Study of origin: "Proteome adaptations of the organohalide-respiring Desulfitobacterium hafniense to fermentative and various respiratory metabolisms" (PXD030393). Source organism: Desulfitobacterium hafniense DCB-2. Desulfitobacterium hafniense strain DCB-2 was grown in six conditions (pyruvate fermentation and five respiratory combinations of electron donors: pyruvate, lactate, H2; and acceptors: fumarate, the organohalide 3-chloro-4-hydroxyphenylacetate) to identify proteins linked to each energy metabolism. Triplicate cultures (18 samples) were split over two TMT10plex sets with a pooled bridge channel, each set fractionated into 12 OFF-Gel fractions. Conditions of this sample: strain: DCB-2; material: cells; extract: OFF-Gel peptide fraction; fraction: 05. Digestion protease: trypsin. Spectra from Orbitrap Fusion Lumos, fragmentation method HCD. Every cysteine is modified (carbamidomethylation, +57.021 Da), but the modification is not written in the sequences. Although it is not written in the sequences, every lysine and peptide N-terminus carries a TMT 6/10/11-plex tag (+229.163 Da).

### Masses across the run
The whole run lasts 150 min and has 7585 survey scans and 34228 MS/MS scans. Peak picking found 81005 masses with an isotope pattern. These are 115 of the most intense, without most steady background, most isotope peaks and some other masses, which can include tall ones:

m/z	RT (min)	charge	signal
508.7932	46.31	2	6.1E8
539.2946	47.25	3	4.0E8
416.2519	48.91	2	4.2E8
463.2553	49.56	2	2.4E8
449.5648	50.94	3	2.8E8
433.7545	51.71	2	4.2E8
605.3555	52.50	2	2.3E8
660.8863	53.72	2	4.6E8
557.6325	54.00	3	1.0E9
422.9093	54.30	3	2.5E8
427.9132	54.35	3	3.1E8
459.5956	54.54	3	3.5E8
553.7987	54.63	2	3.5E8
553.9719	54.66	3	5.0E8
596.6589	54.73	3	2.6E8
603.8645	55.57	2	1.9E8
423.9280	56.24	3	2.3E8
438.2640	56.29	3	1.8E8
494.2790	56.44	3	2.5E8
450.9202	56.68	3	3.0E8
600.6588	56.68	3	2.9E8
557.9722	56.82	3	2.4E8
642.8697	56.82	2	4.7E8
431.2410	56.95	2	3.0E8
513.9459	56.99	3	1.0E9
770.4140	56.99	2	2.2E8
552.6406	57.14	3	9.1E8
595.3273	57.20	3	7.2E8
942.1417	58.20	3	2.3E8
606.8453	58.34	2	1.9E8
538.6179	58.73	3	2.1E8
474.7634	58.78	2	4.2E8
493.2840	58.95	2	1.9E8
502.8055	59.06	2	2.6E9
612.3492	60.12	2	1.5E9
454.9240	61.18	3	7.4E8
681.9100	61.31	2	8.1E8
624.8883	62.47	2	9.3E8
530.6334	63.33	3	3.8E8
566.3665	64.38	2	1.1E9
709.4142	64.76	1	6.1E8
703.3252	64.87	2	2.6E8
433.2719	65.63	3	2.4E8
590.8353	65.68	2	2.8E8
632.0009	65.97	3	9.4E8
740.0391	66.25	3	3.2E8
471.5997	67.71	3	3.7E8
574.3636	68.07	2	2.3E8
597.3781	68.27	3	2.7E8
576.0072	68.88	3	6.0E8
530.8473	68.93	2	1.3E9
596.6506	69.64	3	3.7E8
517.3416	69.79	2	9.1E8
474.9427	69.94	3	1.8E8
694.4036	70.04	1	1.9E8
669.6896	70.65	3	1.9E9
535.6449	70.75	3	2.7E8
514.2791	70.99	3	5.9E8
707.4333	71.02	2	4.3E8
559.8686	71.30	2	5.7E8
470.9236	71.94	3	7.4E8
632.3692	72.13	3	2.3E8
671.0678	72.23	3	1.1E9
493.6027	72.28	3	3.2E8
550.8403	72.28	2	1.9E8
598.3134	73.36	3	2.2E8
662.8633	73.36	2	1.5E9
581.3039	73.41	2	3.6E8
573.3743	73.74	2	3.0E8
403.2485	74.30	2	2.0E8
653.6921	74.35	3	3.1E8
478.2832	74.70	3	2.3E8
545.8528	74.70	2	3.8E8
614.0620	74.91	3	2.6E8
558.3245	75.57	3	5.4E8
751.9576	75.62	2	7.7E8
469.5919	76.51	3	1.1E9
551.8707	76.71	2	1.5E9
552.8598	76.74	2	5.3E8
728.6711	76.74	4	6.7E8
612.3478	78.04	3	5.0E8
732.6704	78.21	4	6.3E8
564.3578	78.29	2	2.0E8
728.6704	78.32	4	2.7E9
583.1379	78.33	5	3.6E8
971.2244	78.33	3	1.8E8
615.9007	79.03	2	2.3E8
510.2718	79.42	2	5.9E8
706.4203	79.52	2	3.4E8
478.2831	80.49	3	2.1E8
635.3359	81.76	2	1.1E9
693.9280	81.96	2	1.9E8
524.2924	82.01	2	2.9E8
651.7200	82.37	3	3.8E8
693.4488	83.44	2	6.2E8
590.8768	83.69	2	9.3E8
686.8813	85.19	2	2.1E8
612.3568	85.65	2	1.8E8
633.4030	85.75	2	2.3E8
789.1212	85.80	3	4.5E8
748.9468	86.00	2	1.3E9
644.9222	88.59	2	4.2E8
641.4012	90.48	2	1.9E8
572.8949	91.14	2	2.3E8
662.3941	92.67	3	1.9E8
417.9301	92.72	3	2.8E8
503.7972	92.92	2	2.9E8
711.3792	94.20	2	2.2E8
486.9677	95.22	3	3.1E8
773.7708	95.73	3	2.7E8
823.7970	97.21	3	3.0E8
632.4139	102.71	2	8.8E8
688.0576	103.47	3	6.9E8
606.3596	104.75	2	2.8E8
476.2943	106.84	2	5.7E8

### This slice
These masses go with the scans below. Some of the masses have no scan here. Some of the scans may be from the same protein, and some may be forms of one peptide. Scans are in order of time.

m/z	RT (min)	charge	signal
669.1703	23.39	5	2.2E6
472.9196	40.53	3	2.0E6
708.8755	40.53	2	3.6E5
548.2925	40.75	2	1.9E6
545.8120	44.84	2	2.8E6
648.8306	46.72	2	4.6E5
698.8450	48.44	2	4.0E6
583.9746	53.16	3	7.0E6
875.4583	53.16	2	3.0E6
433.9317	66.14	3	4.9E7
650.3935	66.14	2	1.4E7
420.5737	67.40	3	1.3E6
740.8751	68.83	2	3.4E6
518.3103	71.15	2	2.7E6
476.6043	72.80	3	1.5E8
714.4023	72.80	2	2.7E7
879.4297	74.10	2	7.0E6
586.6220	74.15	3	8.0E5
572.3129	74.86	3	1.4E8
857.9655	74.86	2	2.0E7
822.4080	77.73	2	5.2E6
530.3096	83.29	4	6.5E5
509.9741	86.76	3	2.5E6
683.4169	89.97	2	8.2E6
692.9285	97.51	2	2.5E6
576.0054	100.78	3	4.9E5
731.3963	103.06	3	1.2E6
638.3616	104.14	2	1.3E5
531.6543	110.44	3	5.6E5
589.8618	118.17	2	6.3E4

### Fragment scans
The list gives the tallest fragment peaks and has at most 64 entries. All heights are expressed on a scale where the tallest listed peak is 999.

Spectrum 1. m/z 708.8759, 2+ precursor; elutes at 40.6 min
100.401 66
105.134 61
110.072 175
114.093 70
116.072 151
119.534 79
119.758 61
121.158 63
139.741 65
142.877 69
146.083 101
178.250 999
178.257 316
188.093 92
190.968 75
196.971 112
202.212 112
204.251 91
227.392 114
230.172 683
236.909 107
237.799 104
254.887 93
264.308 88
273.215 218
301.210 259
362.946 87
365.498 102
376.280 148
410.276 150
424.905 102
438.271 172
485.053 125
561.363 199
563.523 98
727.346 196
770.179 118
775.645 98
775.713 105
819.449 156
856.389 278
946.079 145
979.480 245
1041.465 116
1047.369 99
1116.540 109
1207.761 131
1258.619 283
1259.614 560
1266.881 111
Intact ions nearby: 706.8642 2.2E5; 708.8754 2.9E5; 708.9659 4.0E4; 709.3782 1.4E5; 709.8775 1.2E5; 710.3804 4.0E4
Labelled peaks: y1 +K (376.280), y3 +AN (561.363), y5 +EE (819.449), y6 +C (979.480), y7 +H (1116.540), b1 +A (301.210), b2 +H (438.271), b4 +CE (727.346), b5 +E (856.389), b7 +AN (1041.465), a1 (273.215), a2 (410.276), imm. H (110.072), intact tag (230.172)
Shortlist:
1. AHCEEANK 99%

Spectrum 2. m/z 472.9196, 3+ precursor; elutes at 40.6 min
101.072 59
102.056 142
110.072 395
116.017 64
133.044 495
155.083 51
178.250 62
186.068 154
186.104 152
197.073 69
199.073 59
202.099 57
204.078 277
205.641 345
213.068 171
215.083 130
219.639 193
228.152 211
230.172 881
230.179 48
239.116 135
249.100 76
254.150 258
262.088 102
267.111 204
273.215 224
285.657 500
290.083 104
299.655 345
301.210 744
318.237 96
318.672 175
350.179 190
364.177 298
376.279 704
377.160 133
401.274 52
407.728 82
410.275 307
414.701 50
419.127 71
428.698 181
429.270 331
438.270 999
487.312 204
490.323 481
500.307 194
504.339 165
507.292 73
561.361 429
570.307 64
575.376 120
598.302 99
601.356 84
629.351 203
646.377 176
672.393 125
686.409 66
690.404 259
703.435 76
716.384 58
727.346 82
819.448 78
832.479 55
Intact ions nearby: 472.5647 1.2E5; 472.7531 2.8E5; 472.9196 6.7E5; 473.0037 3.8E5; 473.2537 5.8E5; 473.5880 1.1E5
The same neutral mass as scan 1, at another charge and at about the same time. Shared peaks include scan 1's b1, b2, b4, y1, y3 and y5.
Labelled peaks: y1 +K (376.279), y2 +N (490.323), y3 +A (561.361), y4 +E (690.404), y5 +E (819.448), b1 +A (301.210), b2 +H (438.270), b2(2+) (219.639), b3 +C (598.302), b3(2+) (299.655), b4 +E (727.346), b4(2+) (364.177), b5(2+) +E (428.698), y4-H2O (672.393), a1 (273.215), a2 (410.275), a3 (570.307), int(CE-CO) (262.088), int(CE) (290.083), int(CEE) (419.127), imm. E (102.056), imm. H (110.072), imm. C(cam) (133.044), intact tag (230.172)
Shortlist:
1. AHCEEANK 99%

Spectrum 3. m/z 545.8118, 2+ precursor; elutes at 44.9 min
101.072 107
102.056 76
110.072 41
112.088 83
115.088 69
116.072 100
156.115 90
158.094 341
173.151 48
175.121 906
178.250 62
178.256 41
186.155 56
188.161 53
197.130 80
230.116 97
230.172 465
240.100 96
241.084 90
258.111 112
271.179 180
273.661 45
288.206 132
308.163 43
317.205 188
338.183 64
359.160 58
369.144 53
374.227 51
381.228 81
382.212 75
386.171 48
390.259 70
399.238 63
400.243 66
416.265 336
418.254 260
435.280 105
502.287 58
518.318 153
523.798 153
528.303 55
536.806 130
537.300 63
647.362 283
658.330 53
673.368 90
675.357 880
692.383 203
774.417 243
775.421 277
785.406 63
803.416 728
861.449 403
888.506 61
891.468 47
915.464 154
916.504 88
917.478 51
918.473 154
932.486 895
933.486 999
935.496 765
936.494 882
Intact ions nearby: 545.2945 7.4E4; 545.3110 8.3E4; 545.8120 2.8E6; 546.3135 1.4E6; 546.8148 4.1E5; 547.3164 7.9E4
Labelled peaks: y1 +R (175.121), y2 +L (288.206), y3 +Q (416.265), y5 +QE (673.368), y6 +T (774.417), b1 +S (317.205), b2 +T (418.254), b4 +QE (675.357), b5 +Q (803.416), b6 +L (916.504), y1-NH3 (158.094), y2-NH3 (271.179), y3-NH3 (399.238), b2-H2O (400.243), b3-H2O (528.303), b4-NH3 (658.330), b5-H2O (785.406), a2 (390.259), a3 (518.318), a4 (647.362), a5 (775.421), a6 (888.506), p-H2O(2+) (536.806), p-NH3(2+) (537.300), int(TQE) (359.160), int(QEQ) (386.171), imm. Q (101.072), imm. E (102.056), imm. R-NH3 (112.088), intact tag (230.172)
Shortlist:
1. STQEQLR 95%

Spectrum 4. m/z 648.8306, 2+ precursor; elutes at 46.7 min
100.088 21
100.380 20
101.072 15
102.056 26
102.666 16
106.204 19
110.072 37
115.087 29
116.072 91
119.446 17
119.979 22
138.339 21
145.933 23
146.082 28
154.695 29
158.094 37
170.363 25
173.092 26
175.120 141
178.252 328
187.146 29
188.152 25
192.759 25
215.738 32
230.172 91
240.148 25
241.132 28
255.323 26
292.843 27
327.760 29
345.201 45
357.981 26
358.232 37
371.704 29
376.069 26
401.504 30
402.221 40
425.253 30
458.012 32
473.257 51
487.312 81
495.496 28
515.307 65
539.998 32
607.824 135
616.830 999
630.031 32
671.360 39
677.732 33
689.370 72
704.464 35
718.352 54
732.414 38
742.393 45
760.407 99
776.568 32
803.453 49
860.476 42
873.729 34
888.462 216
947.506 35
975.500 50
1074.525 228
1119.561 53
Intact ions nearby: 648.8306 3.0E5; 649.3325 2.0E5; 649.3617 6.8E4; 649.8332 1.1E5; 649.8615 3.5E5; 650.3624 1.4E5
Labelled peaks: y1 +R (175.120), b1 +D (345.201), b2 +G (402.221), b3 +I (515.307), b5 +SS (689.370), b6 +A (760.407), b7 +Q (888.462), b8 +S (975.500), y1-NH3 (158.094), y7-CH4SO (718.352), b5-H2O (671.360), b6-H2O (742.393), a3 (487.312), a6 (732.414), a7 (860.476), a8 (947.506), p-CH4SO(2+) (616.830), imm. Q (101.072), intact tag (230.172)
Shortlist:
1. DGISSAQSM(+15.99)R 99%

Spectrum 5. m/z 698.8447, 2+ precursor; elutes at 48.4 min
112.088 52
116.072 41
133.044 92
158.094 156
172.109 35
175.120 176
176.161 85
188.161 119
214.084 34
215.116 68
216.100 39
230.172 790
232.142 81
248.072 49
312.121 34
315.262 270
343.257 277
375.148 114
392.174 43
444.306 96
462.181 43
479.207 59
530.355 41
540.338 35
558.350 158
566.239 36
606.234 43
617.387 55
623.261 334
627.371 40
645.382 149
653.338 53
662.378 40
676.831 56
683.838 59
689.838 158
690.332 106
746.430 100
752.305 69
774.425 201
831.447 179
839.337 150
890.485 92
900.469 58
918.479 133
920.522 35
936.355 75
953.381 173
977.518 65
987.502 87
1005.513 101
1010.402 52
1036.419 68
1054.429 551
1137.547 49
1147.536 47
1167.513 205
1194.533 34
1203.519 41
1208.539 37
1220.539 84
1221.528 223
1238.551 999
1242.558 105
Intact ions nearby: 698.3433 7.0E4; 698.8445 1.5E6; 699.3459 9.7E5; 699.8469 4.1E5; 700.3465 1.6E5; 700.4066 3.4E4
Labelled peaks: y1 +R (175.120), y2 +G (232.142), y3 +C (392.174), y4 +S (479.207), y5 +S (566.239), y6 +G (623.261), y7 +E (752.305), y8 +S (839.337), y9 +N (953.381), y10 +T (1054.429), b1 +L (343.257), b2 +T (444.306), b3 +N (558.350), b4 +S (645.382), b5 +E (774.425), b6 +G (831.447), b7 +S (918.479), b8 +S (1005.513), y1-NH3 (158.094), y2-NH3 (215.116), y3-NH3 (375.148), y4-NH3 (462.181), y6-NH3 (606.234), y9-NH3 (936.355), y10-H2O (1036.419), b3-H2O (540.338), b4-H2O (627.371), b7-H2O (900.469), b8-H2O (987.502), b9-H2O (1147.536), a1 (315.262), a3 (530.355), a4 (617.387), a5 (746.430), a7 (890.485), a8 (977.518), p-H2O(2+) (689.838), p-NH3(2+) (690.332), int(TN) (216.100), int(SC) (248.072), imm. R-NH3 (112.088), imm. C(cam) (133.044), intact tag (230.172)
Shortlist:
1. LTNSEGSSCGR 99%

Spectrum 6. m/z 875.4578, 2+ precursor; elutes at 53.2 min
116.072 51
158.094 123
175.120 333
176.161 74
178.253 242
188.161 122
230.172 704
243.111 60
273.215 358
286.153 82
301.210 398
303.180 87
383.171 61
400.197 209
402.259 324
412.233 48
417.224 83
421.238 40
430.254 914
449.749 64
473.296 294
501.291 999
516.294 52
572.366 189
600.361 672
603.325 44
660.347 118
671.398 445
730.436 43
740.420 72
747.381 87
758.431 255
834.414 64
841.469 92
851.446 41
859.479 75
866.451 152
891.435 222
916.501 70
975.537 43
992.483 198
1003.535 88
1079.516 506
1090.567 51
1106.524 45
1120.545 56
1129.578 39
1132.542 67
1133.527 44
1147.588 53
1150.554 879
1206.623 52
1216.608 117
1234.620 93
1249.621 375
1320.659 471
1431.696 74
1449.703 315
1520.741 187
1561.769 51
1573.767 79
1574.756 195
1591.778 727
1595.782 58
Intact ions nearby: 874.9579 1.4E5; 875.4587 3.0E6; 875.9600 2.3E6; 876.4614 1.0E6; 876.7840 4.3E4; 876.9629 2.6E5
Labelled peaks: y1 +R (175.120), y3 +GA (303.180), y4 +N (417.224), y5 +V (516.294), y6 +S (603.325), y7 +G (660.347), y8 +S (747.381), y9 +S (834.414), y10 +G (891.435), y11 +T (992.483), y12 +S (1079.516), y13 +A (1150.554), y14 +V (1249.621), y15 +A (1320.659), y16 +E (1449.703), b1 +A (301.210), b2 +E (430.254), b3 +A (501.291), b4 +V (600.361), b5 +A (671.398), b6 +S (758.431), b7 +T (859.479), b8 +G (916.501), b9 +S (1003.535), b10 +S (1090.567), b11 +G (1147.588), b12 +S (1234.620), y1-NH3 (158.094), y3-NH3 (286.153), y4-NH3 (400.197), y13-H2O (1132.542), y13-NH3 (1133.527), y16-H2O (1431.696), b6-H2O (740.420), b7-H2O (841.469), b11-H2O (1129.578), b12-H2O (1216.608), a1 (273.215), a2 (402.259), a3 (473.296), a4 (572.366), a6 (730.436), a9 (975.537), a12 (1206.623), p-H2O(2+) (866.451), int(NGA) (243.111), intact tag (230.172)
Shortlist:
1. AEAVASTGSSGSVNGAR 99%

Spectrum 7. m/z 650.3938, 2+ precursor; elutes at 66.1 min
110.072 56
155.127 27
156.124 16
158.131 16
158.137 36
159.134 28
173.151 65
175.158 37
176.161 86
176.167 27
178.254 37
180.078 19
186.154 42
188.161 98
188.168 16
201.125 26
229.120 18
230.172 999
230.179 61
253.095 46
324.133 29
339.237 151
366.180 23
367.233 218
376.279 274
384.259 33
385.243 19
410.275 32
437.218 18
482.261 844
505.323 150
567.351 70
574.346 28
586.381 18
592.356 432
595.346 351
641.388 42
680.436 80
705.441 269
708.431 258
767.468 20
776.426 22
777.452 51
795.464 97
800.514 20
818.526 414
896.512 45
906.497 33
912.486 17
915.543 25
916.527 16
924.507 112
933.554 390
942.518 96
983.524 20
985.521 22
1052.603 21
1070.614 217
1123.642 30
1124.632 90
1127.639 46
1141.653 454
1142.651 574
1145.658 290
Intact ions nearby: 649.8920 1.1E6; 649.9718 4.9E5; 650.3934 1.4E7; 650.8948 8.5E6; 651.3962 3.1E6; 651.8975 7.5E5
Labelled peaks: y1 +K (376.279), y2 +E (505.323), y3 +S (592.356), y4 +L (705.441), y5 +L (818.526), y6 +D (933.554), b1 +H (367.233), b2 +D (482.261), b3 +L (595.346), b4 +L (708.431), b5 +S (795.464), b6 +E (924.507), y3-H2O (574.346), y5-H2O (800.514), y6-H2O (915.543), y6-NH3 (916.527), b5-H2O (777.452), b6-H2O (906.497), a1 (339.237), a3 (567.351), a4 (680.436), a5 (767.468), a6 (896.512), p-H2O(2+) (641.388), int(LS) (201.125), int(DL) (229.120), imm. H (110.072), intact tag (230.172)
Shortlist:
1. HDLLSEK 99%

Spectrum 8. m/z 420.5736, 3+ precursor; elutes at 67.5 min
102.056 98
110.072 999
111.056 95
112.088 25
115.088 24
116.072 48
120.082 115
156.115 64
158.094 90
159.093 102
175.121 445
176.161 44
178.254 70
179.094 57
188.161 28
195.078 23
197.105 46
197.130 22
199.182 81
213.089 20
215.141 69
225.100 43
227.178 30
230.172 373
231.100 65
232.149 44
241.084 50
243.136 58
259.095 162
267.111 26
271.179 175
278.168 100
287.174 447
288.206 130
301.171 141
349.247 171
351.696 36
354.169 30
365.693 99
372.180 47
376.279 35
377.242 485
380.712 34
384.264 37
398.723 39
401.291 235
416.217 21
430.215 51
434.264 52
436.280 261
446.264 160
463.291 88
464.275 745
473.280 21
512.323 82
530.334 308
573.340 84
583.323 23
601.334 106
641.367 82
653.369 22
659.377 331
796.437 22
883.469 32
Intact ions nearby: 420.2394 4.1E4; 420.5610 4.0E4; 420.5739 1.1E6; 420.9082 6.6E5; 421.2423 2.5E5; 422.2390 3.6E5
Labelled peaks: y1 +R (175.121), y2 +I (288.206), y3 +L (401.291), y4 +E (530.334), y5 +E (659.377), y6 +H (796.437), y6(2+) (398.723), y7 +S (883.469), b1 +F (377.242), b2 +S (464.275), b3 +H (601.334), b3(2+) (301.171), b4(2+) +E (365.693), b5(2+) +E (430.215), y1-NH3 (158.094), y2-NH3 (271.179), y3-NH3 (384.264), y4-H2O (512.323), y5-H2O (641.367), b2-H2O (446.264), b3-H2O (583.323), a1 (349.247), a2 (436.280), a3 (573.340), int(SH-CO) (197.105), int(LI-CO) (199.182), int(EL-CO) (215.141), int(SH) (225.100), int(LI) (227.178), int(EE-CO) (231.100), int(EE-H2O) (241.084), int(EL) (243.136), int(EE) (259.095), int(HE) (267.111), int(EEL-H2O) (354.169), int(EEL) (372.180), imm. E (102.056), imm. H (110.072), imm. R-NH3 (112.088), imm. F (120.082), intact tag (230.172)
Shortlist:
1. FSHEELIR 99%

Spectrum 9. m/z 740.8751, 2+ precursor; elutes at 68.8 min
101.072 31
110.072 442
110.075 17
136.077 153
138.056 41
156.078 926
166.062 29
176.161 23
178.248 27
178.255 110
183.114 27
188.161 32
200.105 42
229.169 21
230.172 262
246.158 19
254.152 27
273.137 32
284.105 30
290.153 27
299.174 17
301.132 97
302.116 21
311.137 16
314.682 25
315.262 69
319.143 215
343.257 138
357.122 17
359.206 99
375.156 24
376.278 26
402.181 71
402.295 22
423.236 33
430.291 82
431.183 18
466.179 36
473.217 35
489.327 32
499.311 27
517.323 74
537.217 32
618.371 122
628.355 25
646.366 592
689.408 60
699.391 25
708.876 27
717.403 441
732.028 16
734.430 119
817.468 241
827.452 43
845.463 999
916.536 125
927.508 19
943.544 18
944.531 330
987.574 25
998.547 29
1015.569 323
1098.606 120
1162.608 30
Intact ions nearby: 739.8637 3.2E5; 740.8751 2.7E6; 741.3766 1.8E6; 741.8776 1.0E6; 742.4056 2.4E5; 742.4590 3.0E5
Labelled peaks: y1 +H (156.078), y2 +Y (319.143), y3 +M(+15.99) (466.179), y4 +A (537.217), b1 +L (343.257), b2 +S (430.291), b3 +S (517.323), b4 +E (646.366), b5 +A (717.403), b6 +Q (845.463), b7 +V (944.531), b8 +A (1015.569), b9 +M(+15.99) (1162.608), y2-H2O (301.132), y3-CH4SO (402.181), y4-CH4SO (473.217), b3-H2O (499.311), b4-H2O (628.355), b5-H2O (699.391), b6-H2O (827.452), b7-NH3 (927.508), b8-NH3 (998.547), b9-CH4SO (1098.606), a1 (315.262), a2 (402.295), a3 (489.327), a4 (618.371), a5 (689.408), a6 (817.468), a7 (916.536), a8 (987.574), p-CH4SO(2+) (708.876), int(AQ) (200.105), int(AQV) (299.174), int(SSEA) (375.156), imm. Q (101.072), imm. H (110.072), imm. Y (136.077), intact tag (230.172)
Shortlist:
1. LSSEAQVAM(+15.99)YH 99%

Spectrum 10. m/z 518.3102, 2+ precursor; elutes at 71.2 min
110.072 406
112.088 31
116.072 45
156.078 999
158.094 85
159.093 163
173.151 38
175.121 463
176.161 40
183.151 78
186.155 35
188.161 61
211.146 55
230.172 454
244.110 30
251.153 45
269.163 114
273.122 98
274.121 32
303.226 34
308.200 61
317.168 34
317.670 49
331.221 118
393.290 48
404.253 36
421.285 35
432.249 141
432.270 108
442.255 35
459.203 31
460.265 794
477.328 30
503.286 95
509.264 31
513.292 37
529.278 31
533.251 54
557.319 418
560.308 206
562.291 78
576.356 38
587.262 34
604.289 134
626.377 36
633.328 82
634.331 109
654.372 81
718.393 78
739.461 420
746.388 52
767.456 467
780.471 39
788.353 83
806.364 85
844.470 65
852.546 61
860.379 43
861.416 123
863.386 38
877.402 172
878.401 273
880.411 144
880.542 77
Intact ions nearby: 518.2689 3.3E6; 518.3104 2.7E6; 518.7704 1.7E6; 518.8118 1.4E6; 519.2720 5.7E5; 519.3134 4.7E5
Labelled peaks: y1 +H (156.078), y2 +I (269.163), y5 +PPL (576.356), b1 +T (331.221), b2 +E (460.265), b3 +P (557.319), b4 +P (654.372), b5 +L (767.456), b6 +I (880.542), y2-H2O (251.153), b2-H2O (442.255), a1 (303.226), a2 (432.270), a4 (626.377), a5 (739.461), a6 (852.546), int(PL-CO) (183.151), int(PL) (211.146), int(PPL) (308.200), int(PPLI) (421.285), imm. H (110.072), intact tag (230.172)
Shortlist:
1. TEPPLIH 98%

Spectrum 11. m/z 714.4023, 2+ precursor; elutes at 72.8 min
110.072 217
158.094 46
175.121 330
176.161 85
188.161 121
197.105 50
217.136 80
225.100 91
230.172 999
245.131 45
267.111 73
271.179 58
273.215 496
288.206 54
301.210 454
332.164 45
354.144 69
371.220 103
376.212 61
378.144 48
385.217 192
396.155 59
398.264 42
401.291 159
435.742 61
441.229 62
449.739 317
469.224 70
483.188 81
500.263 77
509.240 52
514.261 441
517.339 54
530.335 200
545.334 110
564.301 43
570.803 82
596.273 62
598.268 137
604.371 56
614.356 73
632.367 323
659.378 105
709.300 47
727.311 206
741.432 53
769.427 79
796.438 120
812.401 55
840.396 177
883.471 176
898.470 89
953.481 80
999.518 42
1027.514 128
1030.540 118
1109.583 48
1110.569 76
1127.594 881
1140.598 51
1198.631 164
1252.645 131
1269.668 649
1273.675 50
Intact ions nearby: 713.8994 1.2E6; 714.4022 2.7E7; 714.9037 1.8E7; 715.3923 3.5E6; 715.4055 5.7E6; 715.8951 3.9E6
Relative to scan 8, this peptide measures about 168.09 Da heavier. Recurring here: scan 8's y1, y2, y3, y4, y5, y6 and y7. Moved by the same mass, divided by the ion's charge: that scan's b1 to 545.334 (b3 here), b2 to 632.367 (b4 here), b3 to 769.427 (b5 here), b3(2+) to 385.217 (b5(2+) here), b4(2+) to 449.739 (b6(2+) here).
Labelled peaks: y1 +R (175.121), y2 +I (288.206), y3 +L (401.291), y4 +E (530.335), y5 +E (659.378), y6 +H (796.438), y7 +S (883.471), y8 +F (1030.540), y9 +P (1127.594), y9(2+) (564.301), b1 +A (301.210), b2 +P (398.264), b3 +F (545.334), b4 +S (632.367), b5 +H (769.427), b5(2+) (385.217), b6 +E (898.470), b6(2+) (449.739), b7 +E (1027.514), b7(2+) (514.261), b8 +L (1140.598), b8(2+) (570.803), y1-NH3 (158.094), y2-NH3 (271.179), y9-H2O (1109.583), y9-NH3 (1110.569), b4-H2O (614.356), b5-H2O(2+) (376.212), a1 (273.215), a3 (517.339), a4 (604.371), a5 (741.432), a7 (999.518), int(SH-CO) (197.105), int(PF-CO) (217.136), int(SH) (225.100), int(PF) (245.131), int(HE) (267.111), int(PFS) (332.164), int(SHE) (354.144), int(HEE-H2O) (378.144), int(HEE) (396.155), int(PFSH) (469.224), int(SHEE) (483.188), int(HEEL) (509.240), int(PFSHE) (598.268), int(PFSHEE) (727.311), imm. H (110.072), intact tag (230.172)
Shortlist:
1. APFSHEELIR 99%

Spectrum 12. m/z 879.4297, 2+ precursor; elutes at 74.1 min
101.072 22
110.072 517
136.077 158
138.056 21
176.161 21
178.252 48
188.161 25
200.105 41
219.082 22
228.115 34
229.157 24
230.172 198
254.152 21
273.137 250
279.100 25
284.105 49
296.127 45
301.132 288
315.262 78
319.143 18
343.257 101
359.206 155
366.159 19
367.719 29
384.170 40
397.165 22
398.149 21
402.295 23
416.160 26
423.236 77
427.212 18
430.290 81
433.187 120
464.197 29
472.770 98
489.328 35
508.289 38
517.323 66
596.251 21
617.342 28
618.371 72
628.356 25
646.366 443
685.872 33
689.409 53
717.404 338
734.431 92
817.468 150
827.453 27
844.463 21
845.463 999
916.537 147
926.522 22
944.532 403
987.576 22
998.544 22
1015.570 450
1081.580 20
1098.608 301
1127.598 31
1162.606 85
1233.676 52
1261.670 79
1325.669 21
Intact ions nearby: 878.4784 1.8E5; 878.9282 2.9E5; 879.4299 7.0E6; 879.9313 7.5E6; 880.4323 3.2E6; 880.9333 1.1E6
Against scan 9, the neutral mass is about 277.11 Da heavier. Shared peaks include that scan's b2, b3, b4, b5, b6, b7, b8 and b9. Moved by the same mass: scan 9's y1 to 433.187 (y3 here), y2 to 596.251 (y4 here).
Labelled peaks: y2 +YN (296.127), y3 +H (433.187), y4 +Y (596.251), b1 +L (343.257), b2 +S (430.290), b3 +S (517.323), b4 +E (646.366), b5 +A (717.404), b6 +Q (845.463), b7 +V (944.532), b8 +A (1015.570), b9 +M(+15.99) (1162.606), b10 +Y (1325.669), y2-NH3 (279.100), y3-NH3 (416.160), b4-H2O (628.356), b6-H2O (827.453), b7-H2O (926.522), b8-NH3 (998.544), b9-CH4SO (1098.608), b10-CH4SO (1261.670), a1 (315.262), a2 (402.295), a3 (489.328), a4 (618.371), a5 (689.409), a6 (817.468), a7 (916.537), a8 (987.576), int(AQ) (200.105), int(AM(+15.99)) (219.082), int(YH-CO) (273.137), int(YH) (301.132), int(YHY) (464.197), imm. Q (101.072), imm. H (110.072), imm. Y (136.077), intact tag (230.172)
Shortlist:
1. LSSEAQVAM(+15.99)YHYN 99%

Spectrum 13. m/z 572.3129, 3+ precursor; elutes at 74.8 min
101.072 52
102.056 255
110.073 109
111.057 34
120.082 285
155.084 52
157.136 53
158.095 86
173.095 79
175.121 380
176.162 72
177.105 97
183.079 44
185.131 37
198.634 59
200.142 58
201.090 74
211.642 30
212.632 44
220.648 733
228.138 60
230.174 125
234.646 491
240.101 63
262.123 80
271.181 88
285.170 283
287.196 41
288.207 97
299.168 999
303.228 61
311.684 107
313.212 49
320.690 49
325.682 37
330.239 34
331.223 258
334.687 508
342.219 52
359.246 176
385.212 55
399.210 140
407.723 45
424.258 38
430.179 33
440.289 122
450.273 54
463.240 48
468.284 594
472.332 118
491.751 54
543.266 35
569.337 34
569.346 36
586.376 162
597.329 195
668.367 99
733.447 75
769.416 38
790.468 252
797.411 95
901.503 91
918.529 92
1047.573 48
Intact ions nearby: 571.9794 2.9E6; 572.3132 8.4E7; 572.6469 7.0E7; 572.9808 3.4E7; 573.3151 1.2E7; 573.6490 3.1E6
Labelled peaks: y1 +R (175.121), y2 +L (288.207), y3 +A (359.246), y4 +L (472.332), y5 +N (586.376), y6 +F (733.447), y7 +G (790.468), y8 +Q (918.529), y9 +E (1047.573), b1 +T (331.223), b2 +H (468.284), b2(2+) (234.646), b3 +E (597.329), b3(2+) (299.168), b4 +A (668.367), b4(2+) (334.687), b5 +E (797.411), b5(2+) (399.210), b6(2+) +Q (463.240), b7(2+) +G (491.751), y1-NH3 (158.095), y2-NH3 (271.181), y3-NH3 (342.219), y5-NH3 (569.346), y8-NH3 (901.503), b2-H2O (450.273), b4-H2O(2+) (325.682), a1 (303.228), a2 (440.289), a3 (569.337), a5 (769.416), int(LA-CO) (157.136), int(EA-CO) (173.095), int(EA-H2O) (183.079), int(LA) (185.131), int(NL-CO) (200.142), int(EA) (201.090), int(NL) (228.138), int(FN) (262.123), imm. Q (101.072), imm. E (102.056), imm. H (110.073), imm. F (120.082), intact tag (230.174)
Shortlist:
1. THEAEQGFNLALR 99%

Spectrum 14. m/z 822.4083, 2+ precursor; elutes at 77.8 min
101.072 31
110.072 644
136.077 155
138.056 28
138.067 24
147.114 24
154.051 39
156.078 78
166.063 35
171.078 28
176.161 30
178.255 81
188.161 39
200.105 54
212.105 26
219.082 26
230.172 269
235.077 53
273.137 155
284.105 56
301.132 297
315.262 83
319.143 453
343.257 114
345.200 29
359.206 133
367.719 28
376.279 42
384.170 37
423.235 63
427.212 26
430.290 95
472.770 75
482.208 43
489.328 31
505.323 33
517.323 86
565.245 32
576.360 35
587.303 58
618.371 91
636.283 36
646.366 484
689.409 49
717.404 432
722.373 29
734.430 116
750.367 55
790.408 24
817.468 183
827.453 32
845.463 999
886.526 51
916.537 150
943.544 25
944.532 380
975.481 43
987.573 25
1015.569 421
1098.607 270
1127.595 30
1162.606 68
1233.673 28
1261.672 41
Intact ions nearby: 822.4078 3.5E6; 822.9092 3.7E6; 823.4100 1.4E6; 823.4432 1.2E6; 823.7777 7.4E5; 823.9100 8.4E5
Against scan 12, the neutral mass is about 114.04 Da lighter. Shared peaks include scan 12's b2, b3, b4, b5, b6, b7, b8 and b9. Moved by the same mass: that scan's y3 to 319.143 (y2 here), y4 to 482.208 (y3 here).
Labelled peaks: y2 +HY (319.143), y3 +Y (482.208), b1 +L (343.257), b2 +S (430.290), b3 +S (517.323), b4 +E (646.366), b5 +A (717.404), b6 +Q (845.463), b7 +V (944.532), b8 +A (1015.569), b9 +M(+15.99) (1162.606), y2-H2O (301.132), y4-CH4SO (565.245), y5-CH4SO (636.283), b6-H2O (827.453), b9-CH4SO (1098.607), b10-CH4SO (1261.672), a1 (315.262), a3 (489.328), a4 (618.371), a5 (689.409), a6 (817.468), a7 (916.537), a8 (987.573), p-CH4SO(2+) (790.408), int(AQ) (200.105), int(AM(+15.99)) (219.082), imm. Q (101.072), imm. H (110.072), imm. Y (136.077), intact tag (230.172)
Shortlist:
1. LSSEAQVAM(+15.99)YHY 99%

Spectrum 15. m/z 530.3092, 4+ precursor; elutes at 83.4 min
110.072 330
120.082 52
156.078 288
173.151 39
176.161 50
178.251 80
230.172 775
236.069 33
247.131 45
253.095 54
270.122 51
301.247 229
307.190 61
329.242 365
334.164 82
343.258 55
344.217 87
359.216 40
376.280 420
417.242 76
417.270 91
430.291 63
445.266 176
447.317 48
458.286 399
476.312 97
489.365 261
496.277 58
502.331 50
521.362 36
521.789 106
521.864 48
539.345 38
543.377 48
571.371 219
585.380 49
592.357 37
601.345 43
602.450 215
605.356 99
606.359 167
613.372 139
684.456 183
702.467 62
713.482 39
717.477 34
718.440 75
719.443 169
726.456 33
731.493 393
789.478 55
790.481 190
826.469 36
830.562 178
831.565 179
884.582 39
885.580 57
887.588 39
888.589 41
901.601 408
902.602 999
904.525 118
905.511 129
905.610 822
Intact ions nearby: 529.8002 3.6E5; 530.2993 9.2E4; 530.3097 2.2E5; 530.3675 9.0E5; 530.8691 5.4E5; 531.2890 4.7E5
Labelled peaks: y1 +K (376.280), y3 +SE (592.357), y5 +PH (826.469), b1 +E (359.216), b2 +H (496.277), b5-H2O(2+) (417.242), imm. H (110.072), intact tag (230.172)
Shortlist:
1. EHLEINLTIPHSEK 90%

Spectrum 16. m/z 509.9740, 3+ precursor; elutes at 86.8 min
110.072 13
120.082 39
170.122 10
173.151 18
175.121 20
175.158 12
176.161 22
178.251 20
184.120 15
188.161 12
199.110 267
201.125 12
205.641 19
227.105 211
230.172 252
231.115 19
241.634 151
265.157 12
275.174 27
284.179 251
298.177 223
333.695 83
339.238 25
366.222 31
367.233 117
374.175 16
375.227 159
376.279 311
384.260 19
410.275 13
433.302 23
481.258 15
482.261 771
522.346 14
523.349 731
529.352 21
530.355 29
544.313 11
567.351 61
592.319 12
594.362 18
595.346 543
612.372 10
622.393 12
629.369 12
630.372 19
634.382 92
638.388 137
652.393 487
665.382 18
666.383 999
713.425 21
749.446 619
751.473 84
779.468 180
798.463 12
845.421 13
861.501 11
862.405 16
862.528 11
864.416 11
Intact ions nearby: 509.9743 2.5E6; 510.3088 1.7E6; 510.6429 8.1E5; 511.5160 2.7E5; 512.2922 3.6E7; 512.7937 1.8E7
Labelled peaks: y1 +K (376.279), y2 +F (523.349), y3 +E (652.393), y4 +P (749.446), y4(2+) (375.227), y5 +L (862.528), b1 +H (367.233), b1(2+) (184.120), b2 +D (482.261), b2(2+) (241.634), b3 +L (595.346), b3(2+) (298.177), b4 +A (666.383), b4(2+) (333.695), b5 +L (779.468), y3-H2O (634.382), y4-H2O(2+) (366.222), a1 (339.238), a3 (567.351), a4 (638.388), a5 (751.473), int(PE-CO) (199.110), int(PE) (227.105), int(PEF) (374.175), imm. H (110.072), imm. F (120.082), intact tag (230.172)
Shortlist:
1. HDLALPEFK 99%

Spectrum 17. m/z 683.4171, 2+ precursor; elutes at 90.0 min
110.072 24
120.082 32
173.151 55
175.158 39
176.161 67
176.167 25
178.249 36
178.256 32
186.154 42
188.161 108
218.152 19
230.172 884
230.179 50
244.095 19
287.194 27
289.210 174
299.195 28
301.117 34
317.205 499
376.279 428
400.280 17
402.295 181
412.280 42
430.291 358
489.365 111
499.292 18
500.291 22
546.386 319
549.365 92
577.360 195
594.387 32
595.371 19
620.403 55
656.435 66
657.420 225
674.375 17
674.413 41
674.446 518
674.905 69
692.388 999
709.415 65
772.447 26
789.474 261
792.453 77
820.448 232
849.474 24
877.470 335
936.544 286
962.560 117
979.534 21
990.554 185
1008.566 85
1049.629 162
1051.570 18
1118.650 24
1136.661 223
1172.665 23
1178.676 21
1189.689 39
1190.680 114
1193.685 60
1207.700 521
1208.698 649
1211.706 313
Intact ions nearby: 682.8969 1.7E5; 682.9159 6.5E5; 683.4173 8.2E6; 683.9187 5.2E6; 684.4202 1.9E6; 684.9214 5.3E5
Labelled peaks: y1 +K (376.279), y2 +L (489.365), y3 +G (546.386), y4 +Q (674.446), y5 +D (789.474), y6 +F (936.544), y7 +L (1049.629), b1 +S (317.205), b2 +L (430.291), b3 +F (577.360), b4 +D (692.388), b5 +Q (820.448), b6 +G (877.470), b7 +L (990.554), y4-H2O (656.435), y4-NH3 (657.420), y5-NH3 (772.447), b2-H2O (412.280), b4-H2O (674.375), a1 (289.210), a2 (402.295), a3 (549.365), a5 (792.453), a6 (849.474), a7 (962.560), p-H2O(2+) (674.413), p-NH3(2+) (674.905), int(DQ) (244.095), int(DQG) (301.117), imm. F (120.082), intact tag (230.172)
Shortlist:
1. SLFDQGLK 99%

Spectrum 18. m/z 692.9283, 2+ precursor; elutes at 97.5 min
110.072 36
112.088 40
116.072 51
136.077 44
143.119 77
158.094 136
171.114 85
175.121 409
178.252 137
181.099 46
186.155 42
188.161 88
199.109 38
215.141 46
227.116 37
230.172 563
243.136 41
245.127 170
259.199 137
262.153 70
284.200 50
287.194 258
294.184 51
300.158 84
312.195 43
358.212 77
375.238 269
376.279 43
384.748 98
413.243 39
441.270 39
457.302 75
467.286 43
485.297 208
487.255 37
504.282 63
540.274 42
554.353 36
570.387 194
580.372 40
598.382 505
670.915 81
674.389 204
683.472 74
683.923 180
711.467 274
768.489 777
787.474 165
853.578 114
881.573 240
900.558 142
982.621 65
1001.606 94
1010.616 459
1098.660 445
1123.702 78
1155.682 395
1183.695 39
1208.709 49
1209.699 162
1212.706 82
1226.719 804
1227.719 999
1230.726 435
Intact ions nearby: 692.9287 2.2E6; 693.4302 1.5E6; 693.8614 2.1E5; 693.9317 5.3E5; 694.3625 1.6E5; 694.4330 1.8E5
Labelled peaks: y1 +R (175.121), y2 +S (262.153), y3 +L (375.238), y4 +E (504.282), y6 +GI (674.389), y7 +I (787.474), y8 +L (900.558), y9 +T (1001.606), y10 +P (1098.660), b1 +G (287.194), b3 +PT (485.297), b4 +L (598.382), b5 +I (711.467), b6 +G (768.489), b7 +I (881.573), b8 +E (1010.616), b9 +L (1123.702), y1-NH3 (158.094), y2-NH3 (245.127), y3-NH3 (358.212), y4-NH3 (487.255), b3-H2O (467.286), b4-H2O (580.372), a1 (259.199), a3 (457.302), a4 (570.387), a5 (683.472), a7 (853.578), a8 (982.621), p-H2O(2+) (683.923), int(IG-CO) (143.119), int(IG) (171.114), int(PT-H2O) (181.099), int(PT) (199.109), int(TL) (215.141), int(IE) (243.136), int(LIG) (284.200), int(PTL-H2O) (294.184), int(GIE) (300.158), int(PTL) (312.195), int(IGIE) (413.243), imm. R-NH3 (112.088), intact tag (230.172)
Shortlist:
1. GPTLIGIELSR 99%

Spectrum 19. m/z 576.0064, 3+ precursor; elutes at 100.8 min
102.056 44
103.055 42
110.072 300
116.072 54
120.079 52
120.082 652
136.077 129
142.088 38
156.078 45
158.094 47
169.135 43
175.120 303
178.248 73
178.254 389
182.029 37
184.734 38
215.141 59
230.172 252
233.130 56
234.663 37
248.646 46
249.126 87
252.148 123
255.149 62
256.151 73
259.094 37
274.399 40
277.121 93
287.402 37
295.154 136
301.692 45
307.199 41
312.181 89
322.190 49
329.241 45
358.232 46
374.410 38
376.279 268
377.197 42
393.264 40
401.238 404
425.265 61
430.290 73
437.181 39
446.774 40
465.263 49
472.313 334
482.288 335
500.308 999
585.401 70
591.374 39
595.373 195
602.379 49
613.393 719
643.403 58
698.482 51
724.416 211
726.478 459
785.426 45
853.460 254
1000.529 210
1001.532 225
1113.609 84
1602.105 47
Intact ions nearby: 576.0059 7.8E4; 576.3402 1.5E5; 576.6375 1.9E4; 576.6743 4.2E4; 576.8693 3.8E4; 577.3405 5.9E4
Labelled peaks: y1 +R (175.120), y2 +H (312.181), y3 +I (425.265), y4 +G (482.288), y5 +I (595.373), y6 +E (724.416), y7 +E (853.460), y8 +F (1000.529), y9 +L (1113.609), b2 +GN (401.238), b3 +V (500.308), b4 +L (613.393), b5 +L (726.478), y1-NH3 (158.094), y2-NH3 (295.154), y4-NH3 (465.263), a3 (472.313), a4 (585.401), a5 (698.482), int(FE-CO) (249.126), int(EE) (259.094), int(FE) (277.121), imm. E (102.056), imm. H (110.072), imm. F (120.082), intact tag (230.172), y8 isotope (1001.532)
Shortlist:
1. GNVLLFEEIGIHR 99%

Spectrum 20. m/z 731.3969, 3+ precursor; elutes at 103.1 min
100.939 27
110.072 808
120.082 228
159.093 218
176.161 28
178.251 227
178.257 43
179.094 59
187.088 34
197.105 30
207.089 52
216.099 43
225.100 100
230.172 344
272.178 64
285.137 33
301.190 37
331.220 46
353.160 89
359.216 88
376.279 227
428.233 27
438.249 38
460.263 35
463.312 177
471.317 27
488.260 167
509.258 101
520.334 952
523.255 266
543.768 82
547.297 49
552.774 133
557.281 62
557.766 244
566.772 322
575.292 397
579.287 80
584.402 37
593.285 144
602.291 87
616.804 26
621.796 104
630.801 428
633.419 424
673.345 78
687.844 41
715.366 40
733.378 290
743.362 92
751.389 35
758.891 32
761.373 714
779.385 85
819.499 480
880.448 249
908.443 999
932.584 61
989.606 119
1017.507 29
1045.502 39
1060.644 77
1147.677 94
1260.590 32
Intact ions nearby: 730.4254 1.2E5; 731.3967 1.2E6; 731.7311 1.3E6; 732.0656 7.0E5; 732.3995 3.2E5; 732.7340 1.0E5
Labelled peaks: y1 +K (376.279), y2 +S (463.312), y3 +G (520.334), y4 +I (633.419), y5 +W (819.499), y6 +I (932.584), y7 +G (989.606), y8 +A (1060.644), y9 +S (1147.677), b1 +E (359.216), b2 +E (488.260), b3 +S (575.292), b4 +W (761.373), b5 +F (908.443), b6 +H (1045.502), b6(2+) (523.255), b7(2+) +S (566.772), b8(2+) +A (602.291), b9 +G (1260.590), b9(2+) (630.801), b3-H2O (557.281), b4-H2O (743.362), b7-H2O(2+) (557.766), b8-H2O(2+) (593.285), b9-H2O(2+) (621.796), a1 (331.220), a2 (460.263), a3 (547.297), a4 (733.378), a5 (880.448), a6 (1017.507), int(HS-CO) (197.105), int(HS-H2O) (207.089), int(SAG) (216.099), int(HS) (225.100), int(FH) (285.137), int(HSAG) (353.160), int(AGIW) (428.233), imm. H (110.072), imm. F (120.082), imm. W (159.093), intact tag (230.172)
Shortlist:
1. EESWFHSAGIWIGSK 99%

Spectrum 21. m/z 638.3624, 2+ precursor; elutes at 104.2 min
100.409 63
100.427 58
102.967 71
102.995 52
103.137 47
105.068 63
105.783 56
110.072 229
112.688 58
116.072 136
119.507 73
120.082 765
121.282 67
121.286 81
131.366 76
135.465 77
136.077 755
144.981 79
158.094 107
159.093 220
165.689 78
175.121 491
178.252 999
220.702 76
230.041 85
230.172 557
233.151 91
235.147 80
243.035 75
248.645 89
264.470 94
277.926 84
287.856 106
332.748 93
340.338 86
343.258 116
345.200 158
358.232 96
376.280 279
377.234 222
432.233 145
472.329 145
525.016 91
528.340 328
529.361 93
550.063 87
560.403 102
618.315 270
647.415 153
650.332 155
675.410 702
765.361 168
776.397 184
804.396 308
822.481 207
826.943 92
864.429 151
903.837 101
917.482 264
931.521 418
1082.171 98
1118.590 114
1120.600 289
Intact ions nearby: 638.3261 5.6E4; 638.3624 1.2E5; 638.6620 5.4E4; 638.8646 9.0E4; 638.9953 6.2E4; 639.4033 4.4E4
Labelled peaks: y1 +R (175.121), y4 +LIA (472.329), y7 +SWW (931.521), b1 +D (345.200), b2 +S (432.233), b3 +W (618.315), b4 +W (804.396), b5 +L (917.482), y1-NH3 (158.094), a4 (776.397), imm. W (159.093), intact tag (230.172)
Shortlist:
1. DSWWLIAR 95%

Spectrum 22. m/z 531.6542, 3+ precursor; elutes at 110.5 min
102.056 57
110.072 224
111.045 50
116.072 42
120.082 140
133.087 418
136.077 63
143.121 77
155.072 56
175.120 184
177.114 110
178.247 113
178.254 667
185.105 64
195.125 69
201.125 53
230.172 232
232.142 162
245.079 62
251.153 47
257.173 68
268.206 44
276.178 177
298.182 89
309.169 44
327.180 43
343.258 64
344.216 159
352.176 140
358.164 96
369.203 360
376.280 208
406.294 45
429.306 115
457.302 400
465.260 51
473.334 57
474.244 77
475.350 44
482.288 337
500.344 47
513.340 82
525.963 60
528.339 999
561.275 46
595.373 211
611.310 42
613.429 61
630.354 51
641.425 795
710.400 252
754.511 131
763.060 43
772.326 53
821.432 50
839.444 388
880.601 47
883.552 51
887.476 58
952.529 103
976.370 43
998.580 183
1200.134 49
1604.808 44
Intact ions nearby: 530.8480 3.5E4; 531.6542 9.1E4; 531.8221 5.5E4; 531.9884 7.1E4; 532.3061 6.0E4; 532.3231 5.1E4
Labelled peaks: y1 +R (175.120), y2 +G (232.142), y3 +H (369.203), y3(2+) (185.105), y4 +I (482.288), y5 +I (595.373), y6 +D (710.400), y7 +E (839.444), y8 +I (952.529), b1 +N (344.216), b2 +L (457.302), b3 +A (528.339), b4 +L (641.425), b5 +I (754.511), b6 +E (883.552), b7 +D (998.580), y3-NH3 (352.176), y4-NH3 (465.260), y7-H2O (821.432), a2 (429.306), a3 (500.344), a4 (613.429), int(ED) (245.079), int(IH) (251.153), int(IED) (358.164), imm. E (102.056), imm. H (110.072), intact tag (230.172)
Shortlist:
1. NLALIEDIIHGR 99%

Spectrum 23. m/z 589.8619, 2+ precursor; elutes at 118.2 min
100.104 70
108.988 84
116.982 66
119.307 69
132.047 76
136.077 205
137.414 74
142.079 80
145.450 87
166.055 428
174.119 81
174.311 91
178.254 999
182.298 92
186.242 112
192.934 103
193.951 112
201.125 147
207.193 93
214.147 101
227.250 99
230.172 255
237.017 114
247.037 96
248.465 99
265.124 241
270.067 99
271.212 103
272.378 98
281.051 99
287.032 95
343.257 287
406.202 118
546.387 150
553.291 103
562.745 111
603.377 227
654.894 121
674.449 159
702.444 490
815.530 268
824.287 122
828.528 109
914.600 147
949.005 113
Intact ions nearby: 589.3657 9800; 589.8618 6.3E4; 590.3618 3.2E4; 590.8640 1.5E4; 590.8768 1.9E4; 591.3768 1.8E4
Labelled peaks: y1 +M(+15.99) (166.055), y2 +V (265.124), b1 +L (343.257), b3 +PY (603.377), b4 +V (702.444), b5 +I (815.530), b6 +V (914.600), y2-CH4SO (201.125), a4 (674.449), imm. Y (136.077), intact tag (230.172)
Shortlist:
1. LPYVIVVM(+15.99) 99%

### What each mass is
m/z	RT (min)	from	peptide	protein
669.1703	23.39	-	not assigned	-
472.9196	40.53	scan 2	AHCEEANK	ilvA
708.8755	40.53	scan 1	AHCEEANK	ilvA
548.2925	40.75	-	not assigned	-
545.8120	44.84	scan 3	STQEQLR	Binding-protein-dependent transport systems inner membrane component (B8FZY1)
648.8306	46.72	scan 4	DGISSAQSM(+15.99)R	Reductive dehalogenase (B8FVZ1)
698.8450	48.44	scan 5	LTNSEGSSCGR	Reductive dehalogenase (B8FVZ1)
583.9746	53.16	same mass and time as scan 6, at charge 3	AEAVASTGSSGSVNGAR	Reductive dehalogenase (B8FVZ1)
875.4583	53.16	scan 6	AEAVASTGSSGSVNGAR	Reductive dehalogenase (B8FVZ1)
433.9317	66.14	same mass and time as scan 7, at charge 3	HDLLSEK	ilvA
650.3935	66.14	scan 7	HDLLSEK	ilvA
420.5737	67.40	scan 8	FSHEELIR	Reductive dehalogenase (B8FVZ1)
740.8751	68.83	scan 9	LSSEAQVAM(+15.99)YH	Reductive dehalogenase (B8FVZ1)
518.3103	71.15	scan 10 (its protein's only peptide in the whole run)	TEPPLIH	Uncharacterized protein (B8G024) (rests on one peptide)
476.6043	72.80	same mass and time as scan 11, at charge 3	APFSHEELIR	Reductive dehalogenase (B8FVZ1)
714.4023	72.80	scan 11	APFSHEELIR	Reductive dehalogenase (B8FVZ1)
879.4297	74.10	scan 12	LSSEAQVAM(+15.99)YHYN	Reductive dehalogenase (B8FVZ1)
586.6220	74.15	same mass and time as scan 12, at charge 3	LSSEAQVAM(+15.99)YHYN	Reductive dehalogenase (B8FVZ1)
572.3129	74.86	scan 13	THEAEQGFNLALR	Reductive dehalogenase (B8FVZ1)
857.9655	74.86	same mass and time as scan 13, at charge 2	THEAEQGFNLALR	Reductive dehalogenase (B8FVZ1)
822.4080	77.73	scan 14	LSSEAQVAM(+15.99)YHY	Reductive dehalogenase (B8FVZ1)
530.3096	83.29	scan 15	EHLEINLTIPHSEK	Transcriptional regulator, PucR family (B8FQF7)
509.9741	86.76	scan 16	HDLALPEFK	Transcriptional regulator, PucR family (B8FQF7)
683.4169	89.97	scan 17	SLFDQGLK	ilvA
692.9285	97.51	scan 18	GPTLIGIELSR	ilvA
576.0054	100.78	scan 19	GNVLLFEEIGIHR	Transcriptional regulator, PucR family (B8FQF7)
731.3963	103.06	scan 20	EESWFHSAGIWIGSK	Reductive dehalogenase (B8FVZ1)
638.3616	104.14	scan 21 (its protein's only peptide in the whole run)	DSWWLIAR	NLP/P60 protein (B8FVB1) (rests on one peptide)
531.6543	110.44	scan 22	NLALIEDIIHGR	Transcriptional regulator, PucR family (B8FQF7)
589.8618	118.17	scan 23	LPYVIVVM(+15.99)	Reductive dehalogenase (B8FVZ1)

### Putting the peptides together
- Scans 1, 2, 7, 17 and 18: 4 peptides of L-threonine dehydratase (ilvA, B8FYH6). These scans cover residues 28-34, 138-145, 324-331 and 373-383 of its 415 residues.
- Scans 4, 5, 6, 8, 9, 11, 12, 13, 14, 20 and 23: 11 peptides of Reductive dehalogenase (Dhaf_0713, B8FVZ1). These scans cover residues 48-64, 100-112, 115-127, 199-208, 221-228, 243-252, 382-392 and 403-417 of its 458 residues.
- Scans 15, 16, 19 and 22: 4 peptides of Transcriptional regulator, PucR family (Dhaf_1801, B8FQF7). These scans cover residues 224-237, 297-308, 451-463 and 537-545 of its 562 residues.